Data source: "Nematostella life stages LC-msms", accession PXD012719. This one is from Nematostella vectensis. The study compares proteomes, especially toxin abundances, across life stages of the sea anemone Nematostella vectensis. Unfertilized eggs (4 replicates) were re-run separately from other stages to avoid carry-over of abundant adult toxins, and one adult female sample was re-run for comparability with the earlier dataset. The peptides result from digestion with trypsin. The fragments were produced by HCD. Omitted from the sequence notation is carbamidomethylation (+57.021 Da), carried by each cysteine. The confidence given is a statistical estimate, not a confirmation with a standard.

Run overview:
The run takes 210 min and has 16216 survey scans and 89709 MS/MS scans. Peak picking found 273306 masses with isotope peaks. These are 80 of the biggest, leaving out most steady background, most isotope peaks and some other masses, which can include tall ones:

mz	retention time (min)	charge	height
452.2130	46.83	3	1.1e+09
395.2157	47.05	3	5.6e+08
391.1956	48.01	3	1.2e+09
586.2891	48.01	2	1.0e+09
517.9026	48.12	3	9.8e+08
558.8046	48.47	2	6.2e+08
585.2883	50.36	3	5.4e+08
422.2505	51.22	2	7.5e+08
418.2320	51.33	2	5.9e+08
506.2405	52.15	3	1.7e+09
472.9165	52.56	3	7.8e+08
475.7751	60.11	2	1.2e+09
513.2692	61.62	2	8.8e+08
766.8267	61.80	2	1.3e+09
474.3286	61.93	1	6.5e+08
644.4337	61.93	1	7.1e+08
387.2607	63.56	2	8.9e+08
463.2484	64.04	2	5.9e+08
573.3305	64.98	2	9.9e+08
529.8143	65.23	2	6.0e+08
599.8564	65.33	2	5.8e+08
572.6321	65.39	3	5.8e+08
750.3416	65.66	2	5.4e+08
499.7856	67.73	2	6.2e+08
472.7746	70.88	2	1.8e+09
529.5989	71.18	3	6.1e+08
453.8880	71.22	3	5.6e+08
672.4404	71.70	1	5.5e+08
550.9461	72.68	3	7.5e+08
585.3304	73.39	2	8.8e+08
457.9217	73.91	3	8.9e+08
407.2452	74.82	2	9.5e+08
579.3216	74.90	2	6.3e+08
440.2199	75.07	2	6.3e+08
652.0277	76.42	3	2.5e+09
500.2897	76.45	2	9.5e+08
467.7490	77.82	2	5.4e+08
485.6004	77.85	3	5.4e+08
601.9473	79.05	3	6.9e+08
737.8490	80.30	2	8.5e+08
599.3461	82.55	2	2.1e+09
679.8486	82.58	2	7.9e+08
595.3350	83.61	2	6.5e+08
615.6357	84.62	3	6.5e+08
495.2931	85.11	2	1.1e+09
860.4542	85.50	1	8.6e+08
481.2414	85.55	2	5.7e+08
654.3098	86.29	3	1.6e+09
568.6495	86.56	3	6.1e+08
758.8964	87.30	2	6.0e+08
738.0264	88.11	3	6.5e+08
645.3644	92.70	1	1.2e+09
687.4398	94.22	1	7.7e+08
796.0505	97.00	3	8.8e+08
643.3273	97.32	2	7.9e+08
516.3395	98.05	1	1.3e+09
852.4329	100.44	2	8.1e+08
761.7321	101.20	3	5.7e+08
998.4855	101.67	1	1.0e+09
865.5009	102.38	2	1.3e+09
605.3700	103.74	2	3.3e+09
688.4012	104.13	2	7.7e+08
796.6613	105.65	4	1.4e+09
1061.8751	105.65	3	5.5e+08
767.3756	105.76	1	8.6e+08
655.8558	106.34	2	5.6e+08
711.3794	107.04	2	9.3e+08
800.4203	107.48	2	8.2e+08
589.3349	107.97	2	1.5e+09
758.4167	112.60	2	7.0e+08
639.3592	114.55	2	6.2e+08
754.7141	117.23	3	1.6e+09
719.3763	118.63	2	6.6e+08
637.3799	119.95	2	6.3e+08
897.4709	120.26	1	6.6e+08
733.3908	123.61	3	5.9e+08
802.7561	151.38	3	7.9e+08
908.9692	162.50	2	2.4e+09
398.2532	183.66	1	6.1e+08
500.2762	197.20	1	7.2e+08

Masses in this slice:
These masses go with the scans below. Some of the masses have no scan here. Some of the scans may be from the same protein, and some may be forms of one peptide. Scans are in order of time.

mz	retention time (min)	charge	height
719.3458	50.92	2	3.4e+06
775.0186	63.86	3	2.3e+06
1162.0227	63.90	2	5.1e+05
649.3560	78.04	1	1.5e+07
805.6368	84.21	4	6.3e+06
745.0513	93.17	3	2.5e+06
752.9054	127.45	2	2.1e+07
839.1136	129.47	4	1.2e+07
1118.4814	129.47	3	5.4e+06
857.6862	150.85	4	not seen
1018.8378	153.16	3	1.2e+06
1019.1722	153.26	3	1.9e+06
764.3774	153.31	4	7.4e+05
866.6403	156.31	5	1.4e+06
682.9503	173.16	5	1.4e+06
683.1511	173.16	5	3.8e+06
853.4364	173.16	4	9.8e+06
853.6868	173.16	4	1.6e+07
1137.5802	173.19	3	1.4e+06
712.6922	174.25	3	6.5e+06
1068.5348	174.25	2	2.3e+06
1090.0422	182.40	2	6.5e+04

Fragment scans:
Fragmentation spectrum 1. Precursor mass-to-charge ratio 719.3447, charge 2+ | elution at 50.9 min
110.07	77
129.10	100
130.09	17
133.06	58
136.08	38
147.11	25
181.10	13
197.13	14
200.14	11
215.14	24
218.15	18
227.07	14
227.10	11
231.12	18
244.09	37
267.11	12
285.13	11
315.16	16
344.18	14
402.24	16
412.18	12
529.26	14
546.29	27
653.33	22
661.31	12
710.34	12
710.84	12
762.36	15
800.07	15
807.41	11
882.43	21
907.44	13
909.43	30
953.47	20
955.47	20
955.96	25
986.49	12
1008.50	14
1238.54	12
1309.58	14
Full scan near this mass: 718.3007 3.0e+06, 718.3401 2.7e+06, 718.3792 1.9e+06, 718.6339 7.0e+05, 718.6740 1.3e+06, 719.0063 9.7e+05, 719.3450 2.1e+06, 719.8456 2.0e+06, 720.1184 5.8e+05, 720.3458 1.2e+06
Peak annotations: none made
Candidates: no reliable match

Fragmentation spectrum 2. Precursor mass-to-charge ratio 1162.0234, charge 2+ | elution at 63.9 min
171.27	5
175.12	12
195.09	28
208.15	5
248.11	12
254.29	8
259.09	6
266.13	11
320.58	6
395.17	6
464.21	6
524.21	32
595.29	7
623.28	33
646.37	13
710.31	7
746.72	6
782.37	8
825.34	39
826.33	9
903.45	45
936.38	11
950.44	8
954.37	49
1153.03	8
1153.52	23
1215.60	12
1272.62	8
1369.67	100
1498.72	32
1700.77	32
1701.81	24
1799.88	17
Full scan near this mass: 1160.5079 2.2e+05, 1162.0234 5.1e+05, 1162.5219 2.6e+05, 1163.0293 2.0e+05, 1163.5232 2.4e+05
Peak annotations: 175.12 (y1 +R); 646.37 (y5); 903.45 (y7 +PC); 1215.60 (y10 +PSQ); 1272.62 (y11 +G); 1369.67 (y12 +P); 1498.72 (y13 +E); 1700.77 (y15 +SD); 195.09 (b2 +HG); 266.13 (b3 +A); 395.17 (b4 +E); 524.21 (b5 +E); 623.28 (b6 +V); 710.31 (b7 +S); 825.34 (b8 +D); 248.11 (b3-H2O); 936.38 (b9-H2O); 1153.52 (parent-NH3++); 259.09 (internal-EE)
Candidates:
1. HGAEEVSDEPGPSQPCPQVFR, probability 99%

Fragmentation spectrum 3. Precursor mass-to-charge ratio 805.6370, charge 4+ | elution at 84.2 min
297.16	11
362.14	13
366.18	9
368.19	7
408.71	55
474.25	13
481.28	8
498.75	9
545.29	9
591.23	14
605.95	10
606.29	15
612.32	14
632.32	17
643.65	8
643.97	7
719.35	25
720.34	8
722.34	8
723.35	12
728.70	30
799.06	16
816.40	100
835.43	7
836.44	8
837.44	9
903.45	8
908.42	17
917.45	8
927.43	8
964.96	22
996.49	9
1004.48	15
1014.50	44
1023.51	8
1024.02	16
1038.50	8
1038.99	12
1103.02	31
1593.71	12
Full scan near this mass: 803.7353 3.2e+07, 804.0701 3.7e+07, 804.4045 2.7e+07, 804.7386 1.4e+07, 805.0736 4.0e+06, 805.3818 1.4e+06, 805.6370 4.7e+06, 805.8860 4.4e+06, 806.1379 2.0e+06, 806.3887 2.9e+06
Peak annotations: 474.25 (y4); 545.29 (y5 +A); 632.32 (y6 +S); 719.35 (y7 +S); 816.40 (y8 +P); 408.71 (y8++); 917.45 (y9 +T); 1014.50 (y10 +P); 368.19 (b4); 481.28 (b5 +L); 612.32 (b6 +M); 908.42 (b17++); 605.95 (b17+++); 964.96 (b18++ +L); 643.65 (b18+++); 1038.50 (b19++ +F); 1103.02 (b20++ +E); 996.49 (y10-H2O); 498.75 (y10-H2O++); 297.16 (internal-PAQ); 366.18 (internal-VEH); 606.29 (b17+++ isotope)
Candidates:
1. APAQLMPHESTVEHTGELFEPTPSSAMAPR isolated at M+1, probability 90%

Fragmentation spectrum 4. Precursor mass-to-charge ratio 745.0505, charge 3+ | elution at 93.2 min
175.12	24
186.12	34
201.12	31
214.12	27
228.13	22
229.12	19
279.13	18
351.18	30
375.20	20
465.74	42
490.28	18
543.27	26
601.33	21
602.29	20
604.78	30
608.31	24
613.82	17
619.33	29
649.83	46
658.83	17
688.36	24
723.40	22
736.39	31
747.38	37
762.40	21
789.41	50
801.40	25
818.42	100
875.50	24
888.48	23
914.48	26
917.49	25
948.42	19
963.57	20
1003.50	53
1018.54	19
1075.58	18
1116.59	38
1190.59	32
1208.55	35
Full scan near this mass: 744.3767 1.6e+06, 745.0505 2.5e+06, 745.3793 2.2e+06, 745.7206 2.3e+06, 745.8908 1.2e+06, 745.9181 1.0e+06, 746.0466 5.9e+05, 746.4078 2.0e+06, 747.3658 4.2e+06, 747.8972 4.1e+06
Peak annotations: 175.12 (y1 +R); 490.28 (y4 +MLA); 619.33 (y5 +E); 747.38 (y6 +Q); 818.42 (y7 +A); 917.49 (y8 +V); 1018.54 (y9 +T); 1190.59 (y11 +GD); 214.12 (b2 +NV); 351.18 (b3 +H); 465.74 (b8++); 608.31 (b11++ +LGD); 658.83 (b12++ +T); 602.29 (y5-NH3); 801.40 (y7-NH3); 649.83 (b12-H2O++); 186.12 (a2); 201.12 (internal-TV); 229.12 (internal-DL)
Candidates:
1. NVHILTHDLGDTVAQEMLAR, probability 99%

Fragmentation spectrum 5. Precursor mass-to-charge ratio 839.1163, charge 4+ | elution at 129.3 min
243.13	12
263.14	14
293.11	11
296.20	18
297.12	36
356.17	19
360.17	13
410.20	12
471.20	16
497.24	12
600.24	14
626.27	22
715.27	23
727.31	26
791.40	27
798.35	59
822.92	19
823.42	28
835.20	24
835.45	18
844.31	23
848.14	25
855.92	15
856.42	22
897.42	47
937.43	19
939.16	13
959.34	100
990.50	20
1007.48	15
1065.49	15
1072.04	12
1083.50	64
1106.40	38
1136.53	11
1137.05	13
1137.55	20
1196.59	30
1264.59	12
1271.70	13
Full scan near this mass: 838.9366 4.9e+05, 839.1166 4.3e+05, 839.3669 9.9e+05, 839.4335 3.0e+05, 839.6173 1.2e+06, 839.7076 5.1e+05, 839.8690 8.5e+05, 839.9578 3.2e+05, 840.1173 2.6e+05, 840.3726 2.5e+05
Peak annotations: 360.17 (y3 +FGH); 626.27 (y5 +HE); 727.31 (y6 +T); 798.35 (y7 +A); 897.42 (y8 +V); 1083.50 (y9 +W); 1196.59 (y10 +L); 791.40 (y14++); 855.92 (y15++ +E); 356.17 (b3 +AHF); 471.20 (b4 +D); 600.24 (b5 +E); 715.27 (b6 +D); 844.31 (b7 +E); 959.34 (b8 +D); 1106.40 (b9 +F); 1065.49 (y9-H2O); 1007.48 (y18-H2O++); 293.11 (internal-YE); 856.42 (y15++ isotope)
Candidates:
1. AHFDEDEDFTDGTYEGTNLLWVATHEFGH, probability 99%

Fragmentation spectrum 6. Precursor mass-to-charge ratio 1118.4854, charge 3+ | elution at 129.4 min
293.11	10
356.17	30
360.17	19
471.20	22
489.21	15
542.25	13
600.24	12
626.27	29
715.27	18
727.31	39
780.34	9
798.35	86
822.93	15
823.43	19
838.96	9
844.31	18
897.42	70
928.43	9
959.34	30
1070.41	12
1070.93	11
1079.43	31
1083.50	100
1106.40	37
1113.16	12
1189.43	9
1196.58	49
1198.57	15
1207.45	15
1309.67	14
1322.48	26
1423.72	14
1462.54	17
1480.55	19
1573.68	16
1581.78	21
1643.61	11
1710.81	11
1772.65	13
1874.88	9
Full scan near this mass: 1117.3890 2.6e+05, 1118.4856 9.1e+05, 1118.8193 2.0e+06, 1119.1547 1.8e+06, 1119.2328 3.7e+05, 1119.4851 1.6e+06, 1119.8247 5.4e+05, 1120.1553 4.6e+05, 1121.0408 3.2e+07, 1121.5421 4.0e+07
The same neutral mass as scan 5, in a different charge state and at about the same time. Shared peaks include that scan's b9, y3, y5, y6, y7, y8, y9 and y10.
Peak annotations: 360.17 (y3 +FGH); 489.21 (y4 +E); 626.27 (y5 +H); 727.31 (y6 +T); 798.35 (y7 +A); 897.42 (y8 +V); 1083.50 (y9 +W); 542.25 (y9++); 1196.58 (y10 +L); 1309.67 (y11 +L); 1423.72 (y12 +N); 1581.78 (y14 +GT); 1710.81 (y15 +E); 356.17 (b3 +AHF); 471.20 (b4 +D); 600.24 (b5 +E); 715.27 (b6 +D); 844.31 (b7 +E); 959.34 (b8 +D); 1106.40 (b9 +F); 1207.45 (b10 +T); 1322.48 (b11 +D); 1480.55 (b13 +GT); 1643.61 (b14 +Y); 1772.65 (b15 +E); 1079.43 (b19++); 780.34 (y7-H2O); 928.43 (y16-H2O++); 1189.43 (b10-H2O); 1462.54 (b13-H2O); 1070.41 (b19-H2O++); 1070.93 (b19-NH3++); 293.11 (internal-YE)
Candidates:
1. AHFDEDEDFTDGTYEGTNLLWVATHEFGH, probability 99%

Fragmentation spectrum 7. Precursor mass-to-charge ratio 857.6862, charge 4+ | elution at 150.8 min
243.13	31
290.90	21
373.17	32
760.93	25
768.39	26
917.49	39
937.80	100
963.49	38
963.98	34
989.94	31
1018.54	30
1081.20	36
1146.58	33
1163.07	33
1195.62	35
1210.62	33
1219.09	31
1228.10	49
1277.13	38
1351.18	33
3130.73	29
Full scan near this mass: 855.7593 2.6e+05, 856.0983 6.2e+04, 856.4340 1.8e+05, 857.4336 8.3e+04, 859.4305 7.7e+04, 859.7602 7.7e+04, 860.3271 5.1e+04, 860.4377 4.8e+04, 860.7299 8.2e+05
Peak annotations: 917.49 (y8); 1018.54 (y9 +T); 1146.58 (y10 +Q); 963.49 (y16++); 1163.07 (y20++); 1277.13 (y22++ +VE); 373.17 (b4); 1219.09 (y21-NH3++)
Candidates:
1. SVADLIQFVEGTLQNM(ox)QDKFQTAEDSIVKR isolated at M+1, probability 55%
2. anything else, probability 45%

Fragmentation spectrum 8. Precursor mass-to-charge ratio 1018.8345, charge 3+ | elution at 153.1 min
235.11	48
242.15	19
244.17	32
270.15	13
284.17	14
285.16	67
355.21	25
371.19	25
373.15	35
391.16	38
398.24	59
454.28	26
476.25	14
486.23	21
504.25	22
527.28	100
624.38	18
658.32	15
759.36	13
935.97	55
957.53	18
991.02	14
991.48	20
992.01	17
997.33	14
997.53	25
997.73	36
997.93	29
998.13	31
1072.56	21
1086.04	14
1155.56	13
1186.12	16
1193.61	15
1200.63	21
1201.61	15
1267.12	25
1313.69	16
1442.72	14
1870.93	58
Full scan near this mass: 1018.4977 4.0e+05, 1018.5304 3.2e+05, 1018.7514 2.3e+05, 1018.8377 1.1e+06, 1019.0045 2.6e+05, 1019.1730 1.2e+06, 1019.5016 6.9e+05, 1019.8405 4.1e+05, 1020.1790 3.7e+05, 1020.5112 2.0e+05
Peak annotations: 284.17 (y2 +HK); 355.21 (y3 +A); 454.28 (y4 +V); 624.38 (y6 +AV); 957.53 (y8 +FW); 1072.56 (y9 +D); 1313.69 (y11 +LQ); 1870.93 (y16); 935.97 (y16++); 1086.04 (y19++ +ATQ); 235.11 (b2 +SF); 991.48 (y17-NH3++); 391.16 (b4-H2O); 504.25 (b5-H2O); 371.19 (internal-ELQ)
Candidates:
1. SFSSIFDVATQPTTEELQDFWAVVAHK isolated at M+1, probability 90%

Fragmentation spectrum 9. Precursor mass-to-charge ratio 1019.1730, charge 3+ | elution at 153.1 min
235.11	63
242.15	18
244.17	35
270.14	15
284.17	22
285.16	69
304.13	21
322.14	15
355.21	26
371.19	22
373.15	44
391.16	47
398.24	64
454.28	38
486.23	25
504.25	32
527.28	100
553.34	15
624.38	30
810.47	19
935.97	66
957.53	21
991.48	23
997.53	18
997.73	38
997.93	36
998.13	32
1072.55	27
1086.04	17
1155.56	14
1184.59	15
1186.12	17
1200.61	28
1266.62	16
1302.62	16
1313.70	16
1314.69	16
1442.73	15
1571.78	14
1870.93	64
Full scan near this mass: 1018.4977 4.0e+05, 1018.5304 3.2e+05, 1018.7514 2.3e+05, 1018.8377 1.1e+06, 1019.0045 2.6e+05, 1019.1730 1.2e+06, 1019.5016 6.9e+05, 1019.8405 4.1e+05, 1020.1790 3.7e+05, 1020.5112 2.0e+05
Peak annotations: 284.17 (y2 +HK); 355.21 (y3 +A); 454.28 (y4 +V); 553.34 (y5 +V); 624.38 (y6 +A); 810.47 (y7 +W); 957.53 (y8 +F); 1072.55 (y9 +D); 1200.61 (y10 +Q); 1313.70 (y11 +L); 1442.73 (y12 +E); 1571.78 (y13 +E); 1870.93 (y16 +PTT); 935.97 (y16++); 1086.04 (y19++ +ATQ); 1266.62 (y22++ +FDV); 235.11 (b2 +SF); 322.14 (b3 +S); 991.48 (y17-NH3++); 304.13 (b3-H2O); 391.16 (b4-H2O); 504.25 (b5-H2O); 242.15 (internal-LQ); 371.19 (internal-ELQ)
Candidates:
1. SFSSIFDVATQPTTEELQDFWAVVAHK isolated at M+2, probability 99%

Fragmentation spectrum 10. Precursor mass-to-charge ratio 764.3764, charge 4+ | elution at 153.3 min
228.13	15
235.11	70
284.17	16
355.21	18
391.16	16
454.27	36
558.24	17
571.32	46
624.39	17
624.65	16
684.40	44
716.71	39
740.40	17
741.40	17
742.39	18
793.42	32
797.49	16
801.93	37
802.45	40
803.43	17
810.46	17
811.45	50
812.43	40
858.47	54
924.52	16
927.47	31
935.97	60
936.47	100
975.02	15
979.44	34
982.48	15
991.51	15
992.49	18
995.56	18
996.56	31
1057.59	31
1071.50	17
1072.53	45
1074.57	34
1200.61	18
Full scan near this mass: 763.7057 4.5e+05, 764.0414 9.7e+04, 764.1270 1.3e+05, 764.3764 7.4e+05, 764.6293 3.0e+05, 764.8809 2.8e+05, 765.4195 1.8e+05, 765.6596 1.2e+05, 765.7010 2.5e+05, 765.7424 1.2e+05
Peak annotations: 284.17 (y2 +HK); 355.21 (y3 +A); 454.27 (y4 +V); 624.39 (y6 +AV); 810.46 (y7 +W); 1200.61 (y10 +QDF); 935.97 (y16++); 235.11 (b2 +SF); 793.42 (y7-NH3); 927.47 (y16-NH3++); 391.16 (b4-H2O); 936.47 (y16++ isotope)
Candidates:
1. SFSSIFDVATQPTTEELQDFWAVVAHK isolated at M+1, probability 85%
2. SFSSIFDVATQ(deam)PTTEELQDFWAVVAHK, probability 5%

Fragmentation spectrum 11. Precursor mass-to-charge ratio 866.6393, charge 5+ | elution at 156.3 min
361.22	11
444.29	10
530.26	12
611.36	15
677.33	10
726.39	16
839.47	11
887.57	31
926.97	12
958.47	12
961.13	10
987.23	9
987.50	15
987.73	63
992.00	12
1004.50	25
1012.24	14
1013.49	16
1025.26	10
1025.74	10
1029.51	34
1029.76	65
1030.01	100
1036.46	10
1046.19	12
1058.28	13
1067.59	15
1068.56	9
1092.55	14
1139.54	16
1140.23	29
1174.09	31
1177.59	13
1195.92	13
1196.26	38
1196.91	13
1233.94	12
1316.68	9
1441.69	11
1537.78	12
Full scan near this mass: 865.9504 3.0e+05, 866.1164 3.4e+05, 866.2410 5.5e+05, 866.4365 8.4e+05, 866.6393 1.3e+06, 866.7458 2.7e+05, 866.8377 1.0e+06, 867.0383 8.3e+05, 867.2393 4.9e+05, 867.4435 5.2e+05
Peak annotations: 361.22 (y3 +SVR); 611.36 (y5 +HL); 726.39 (y6 +D); 839.47 (y7 +L); 1067.59 (y9 +DL); 926.97 (y16++); 1092.55 (y19++ +TVM); 1174.09 (y20++ +Y); 1441.69 (y25++); 1139.54 (y30+++); 1196.26 (y32+++ +GL); 1233.94 (y33+++ +L)
Candidates:
1. VIAVDMLGLGFSDKPTEHAYTVMDQ(deam)ADLLEDLLDHLSVR isolated at M+1, probability 50%
2. VIAVDMLGLGFSDKPTEHAYTVMDQADLLEDLLDHLSVR isolated at M+2, probability 35%

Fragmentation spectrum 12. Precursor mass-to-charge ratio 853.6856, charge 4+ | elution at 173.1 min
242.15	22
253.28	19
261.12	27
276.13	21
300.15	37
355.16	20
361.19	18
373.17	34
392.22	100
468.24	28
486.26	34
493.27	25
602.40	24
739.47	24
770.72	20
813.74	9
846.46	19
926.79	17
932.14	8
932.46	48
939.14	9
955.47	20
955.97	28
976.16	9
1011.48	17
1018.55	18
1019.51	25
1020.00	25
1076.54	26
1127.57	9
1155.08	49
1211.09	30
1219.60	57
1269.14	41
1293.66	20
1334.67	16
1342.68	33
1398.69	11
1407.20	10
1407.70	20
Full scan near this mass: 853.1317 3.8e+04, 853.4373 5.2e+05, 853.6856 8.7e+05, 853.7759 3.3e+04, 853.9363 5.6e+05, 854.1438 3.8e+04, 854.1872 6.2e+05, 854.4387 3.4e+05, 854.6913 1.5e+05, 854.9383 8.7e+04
Peak annotations: 602.40 (y5); 846.46 (y7 +ED); 1018.55 (y9 +TA); 1293.66 (y11 +FQ); 955.47 (y16++); 1019.51 (y17++ +Q); 1155.08 (y20++ +GTL); 1219.60 (y21++ +E); 1269.14 (y22++ +V); 1342.68 (y23++ +F); 373.17 (b4); 486.26 (b5 +L); 1211.09 (y21-NH3++); 355.16 (b4-H2O); 468.24 (b5-H2O); 242.15 (internal-IQ); 276.13 (internal-QF); 300.15 (internal-ADL); 955.97 (y16++ isotope)
Candidates:
1. SVADLIQFVEGTLQNMQDKFQTAEDSIVKR isolated at M+1, probability 65%
2. SVADLIQ(deam)FVEGTLQNMQDKFQTAEDSIVKR, probability 20%

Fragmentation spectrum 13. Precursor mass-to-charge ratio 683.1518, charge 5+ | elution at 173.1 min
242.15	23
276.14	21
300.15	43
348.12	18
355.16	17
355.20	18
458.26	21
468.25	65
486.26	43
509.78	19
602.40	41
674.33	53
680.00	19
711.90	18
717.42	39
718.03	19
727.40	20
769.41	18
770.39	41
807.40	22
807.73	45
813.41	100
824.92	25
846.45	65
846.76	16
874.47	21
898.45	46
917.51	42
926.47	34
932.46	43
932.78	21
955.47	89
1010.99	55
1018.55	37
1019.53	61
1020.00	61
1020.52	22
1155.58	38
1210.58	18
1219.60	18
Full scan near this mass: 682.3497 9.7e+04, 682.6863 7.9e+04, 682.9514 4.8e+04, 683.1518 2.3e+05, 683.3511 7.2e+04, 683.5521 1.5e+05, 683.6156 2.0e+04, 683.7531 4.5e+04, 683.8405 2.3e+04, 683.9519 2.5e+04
Peak annotations: 602.40 (y5); 717.42 (y6 +D); 917.51 (y8 +AE); 1018.55 (y9 +T); 509.78 (y9++); 898.45 (y15++); 955.47 (y16++ +N); 680.00 (y17+++ +Q); 770.39 (y20+++ +GTL); 1219.60 (y21++ +E); 813.41 (y21+++); 486.26 (b5); 727.40 (b7 +IQ); 874.47 (b8 +F); 1010.99 (y17-NH3++); 1210.58 (y21-H2O++); 355.16 (b4-H2O); 468.25 (b5-H2O); 458.26 (a5); 242.15 (internal-IQ); 276.14 (internal-QF); 300.15 (internal-ADL)
Candidates:
1. SVADLIQFVEGTLQNMQDKFQTAEDSIVKR isolated at M+1, probability 85%
2. anything else, probability 15%

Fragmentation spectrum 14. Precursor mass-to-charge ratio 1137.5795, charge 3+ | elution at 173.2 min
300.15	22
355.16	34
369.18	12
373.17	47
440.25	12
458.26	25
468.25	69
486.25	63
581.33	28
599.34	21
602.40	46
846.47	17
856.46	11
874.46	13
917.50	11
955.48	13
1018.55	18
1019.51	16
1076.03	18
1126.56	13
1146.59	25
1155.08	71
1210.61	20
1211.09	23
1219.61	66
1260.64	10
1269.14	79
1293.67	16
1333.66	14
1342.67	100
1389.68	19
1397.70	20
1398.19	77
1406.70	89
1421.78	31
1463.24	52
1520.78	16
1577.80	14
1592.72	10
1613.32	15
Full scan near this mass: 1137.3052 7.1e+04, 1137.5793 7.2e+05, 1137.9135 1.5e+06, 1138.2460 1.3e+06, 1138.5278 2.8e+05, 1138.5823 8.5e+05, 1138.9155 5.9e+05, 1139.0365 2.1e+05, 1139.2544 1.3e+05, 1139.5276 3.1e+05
Peak annotations: 602.40 (y5); 846.47 (y7 +ED); 917.50 (y8 +A); 1018.55 (y9 +T); 1146.59 (y10 +Q); 1293.67 (y11 +F); 1421.78 (y12 +K); 955.48 (y16++); 1019.51 (y17++ +Q); 1076.03 (y18++ +L); 1126.56 (y19++ +T); 1155.08 (y20++ +G); 1219.61 (y21++ +E); 1269.14 (y22++ +V); 1342.67 (y23++ +F); 1406.70 (y24++ +Q); 1463.24 (y25++ +I); 373.17 (b4); 486.25 (b5 +L); 599.34 (b6 +I); 874.46 (b8 +QF); 1260.64 (b12); 1210.61 (y21-H2O++); 1211.09 (y21-NH3++); 1333.66 (y23-H2O++); 1397.70 (y24-H2O++); 1398.19 (y24-NH3++); 355.16 (b4-H2O); 468.25 (b5-H2O); 581.33 (b6-H2O); 856.46 (b8-H2O); 458.26 (a5); 300.15 (internal-ADL)
Candidates:
1. SVADLIQFVEGTLQNMQDKFQTAEDSIVKR, probability 99%

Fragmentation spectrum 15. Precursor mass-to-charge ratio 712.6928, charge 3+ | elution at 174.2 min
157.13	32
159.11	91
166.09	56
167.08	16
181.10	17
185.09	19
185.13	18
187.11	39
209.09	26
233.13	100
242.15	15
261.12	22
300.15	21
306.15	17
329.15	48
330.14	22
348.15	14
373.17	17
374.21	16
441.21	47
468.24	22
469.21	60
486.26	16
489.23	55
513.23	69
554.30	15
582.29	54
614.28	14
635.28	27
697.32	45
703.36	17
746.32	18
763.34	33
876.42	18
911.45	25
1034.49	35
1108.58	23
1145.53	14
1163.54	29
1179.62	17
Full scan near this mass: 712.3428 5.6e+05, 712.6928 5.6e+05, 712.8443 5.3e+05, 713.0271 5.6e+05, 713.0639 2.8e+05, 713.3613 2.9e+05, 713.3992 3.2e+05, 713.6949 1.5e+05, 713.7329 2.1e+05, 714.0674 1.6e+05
Relative to scan 14, the neutral mass is about 1274.66 Da lighter. Recurring here: scan 14's b4 and b5. Moved by the same mass, divided by the ion's charge: scan 14's y19++ to 489.23 (y8++ here).
Peak annotations: 261.12 (y4++); 635.28 (y5 +N); 763.34 (y6 +Q); 876.42 (y7 +L); 489.23 (y8++ +T); 1034.49 (y9 +G); 1163.54 (y10 +E); 187.11 (b2 +SV); 373.17 (b4 +AD); 486.26 (b5 +L); 746.32 (y6-NH3); 1145.53 (y10-H2O); 468.24 (b5-H2O); 159.11 (a2); 300.15 (internal-ADL)
Candidates:
1. SVADLIQFVEGTLQNMQDK, probability 99%

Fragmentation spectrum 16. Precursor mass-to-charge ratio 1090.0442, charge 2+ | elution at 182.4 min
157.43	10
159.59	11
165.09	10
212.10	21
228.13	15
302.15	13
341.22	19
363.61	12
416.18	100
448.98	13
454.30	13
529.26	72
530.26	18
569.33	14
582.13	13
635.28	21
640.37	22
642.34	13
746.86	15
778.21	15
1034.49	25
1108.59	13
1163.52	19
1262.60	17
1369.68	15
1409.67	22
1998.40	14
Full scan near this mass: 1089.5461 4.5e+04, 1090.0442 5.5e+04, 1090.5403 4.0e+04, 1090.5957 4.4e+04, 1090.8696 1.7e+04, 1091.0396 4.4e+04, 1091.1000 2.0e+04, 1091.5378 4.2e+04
Peak annotations: 635.28 (y5); 1034.49 (y9); 1163.52 (y10 +E); 1262.60 (y11 +V); 1409.67 (y12 +F); 416.18 (b4); 529.26 (b5 +L); 642.34 (b6 +I); 212.10 (b2-H2O)
Candidates:
1. (carb)-SVADLIQFVEGTLQNMQDK, probability 40%
2. anything else, probability 60%

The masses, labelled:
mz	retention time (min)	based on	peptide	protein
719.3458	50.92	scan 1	unknown	-
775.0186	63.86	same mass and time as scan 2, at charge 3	HGAEEVSDEPGPSQPCPQVFR	NSFL1 cofactor p47 (A7SCW2)
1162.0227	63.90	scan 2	HGAEEVSDEPGPSQPCPQVFR	NSFL1 cofactor p47 (A7SCW2)
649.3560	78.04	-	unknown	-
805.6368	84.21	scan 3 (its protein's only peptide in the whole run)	APAQLMPHESTVEHTGELFEPTPSSAMAPR isolated at M+1	Cytosolic purine 5'-nucleotidase (A7RLG5) (rests on one peptide)
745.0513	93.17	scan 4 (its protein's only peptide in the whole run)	NVHILTHDLGDTVAQEMLAR	AB hydrolase-1 domain-containing protein (A7SJ77) (rests on one peptide)
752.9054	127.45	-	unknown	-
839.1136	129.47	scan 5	AHFDEDEDFTDGTYEGTNLLWVATHEFGH	Peptidase metallopeptidase domain-containing protein (A7SCE7)
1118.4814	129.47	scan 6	AHFDEDEDFTDGTYEGTNLLWVATHEFGH	Peptidase metallopeptidase domain-containing protein (A7SCE7)
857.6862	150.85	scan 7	SVADLIQFVEGTLQNM(ox)QDKFQTAEDSIVKR isolated at M+1 (uncertain)	Heat shock factor binding protein 1 (A7RIV7), if the peptide is right
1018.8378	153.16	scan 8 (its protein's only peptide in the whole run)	SFSSIFDVATQPTTEELQDFWAVVAHK isolated at M+1	AB hydrolase-1 domain-containing protein (A7SJ77) (rests on one peptide)
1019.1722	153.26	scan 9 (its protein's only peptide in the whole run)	SFSSIFDVATQPTTEELQDFWAVVAHK isolated at M+2	AB hydrolase-1 domain-containing protein (A7SJ77) (rests on one peptide)
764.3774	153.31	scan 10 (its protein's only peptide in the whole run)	SFSSIFDVATQPTTEELQDFWAVVAHK isolated at M+1	AB hydrolase-1 domain-containing protein (A7SJ77) (rests on one peptide)
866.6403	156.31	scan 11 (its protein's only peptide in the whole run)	VIAVDMLGLGFSDKPTEHAYTVMDQ(deam)ADLLEDLLDHLSVR isolated at M+1 (uncertain)	AB hydrolase-1 domain-containing protein (A7SJ77) (rests on one peptide)
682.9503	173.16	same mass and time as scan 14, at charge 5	SVADLIQFVEGTLQNMQDKFQTAEDSIVKR	Heat shock factor binding protein 1 (A7RIV7)
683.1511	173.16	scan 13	SVADLIQFVEGTLQNMQDKFQTAEDSIVKR isolated at M+1	Heat shock factor binding protein 1 (A7RIV7)
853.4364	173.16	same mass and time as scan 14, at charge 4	SVADLIQFVEGTLQNMQDKFQTAEDSIVKR	Heat shock factor binding protein 1 (A7RIV7)
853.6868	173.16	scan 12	SVADLIQFVEGTLQNMQDKFQTAEDSIVKR isolated at M+1 (uncertain)	Heat shock factor binding protein 1 (A7RIV7)
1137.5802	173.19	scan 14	SVADLIQFVEGTLQNMQDKFQTAEDSIVKR	Heat shock factor binding protein 1 (A7RIV7)
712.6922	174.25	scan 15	SVADLIQFVEGTLQNMQDK	Heat shock factor binding protein 1 (A7RIV7)
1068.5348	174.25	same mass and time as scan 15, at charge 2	SVADLIQFVEGTLQNMQDK	Heat shock factor binding protein 1 (A7RIV7)
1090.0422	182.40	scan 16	(carb)-SVADLIQFVEGTLQNMQDK (only a guess)	Heat shock factor binding protein 1 (A7RIV7), if the peptide is right

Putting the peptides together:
- Scans 4, 8, 9, 10 and 11: 3 peptides of AB hydrolase-1 domain-containing protein (NEMVEDRAFT_v1g171143, A7SJ77). These scans cover residues 94-152 and 213-239 of its 332 residues.
- Scans 12, 13, 14 and 15: 2 peptides of Heat shock factor binding protein 1 (NEMVEDRAFT_v1g83261, A7RIV7). These scans cover residues 7-36 of its 60 residues. Scans 7 and 16 may belong here too.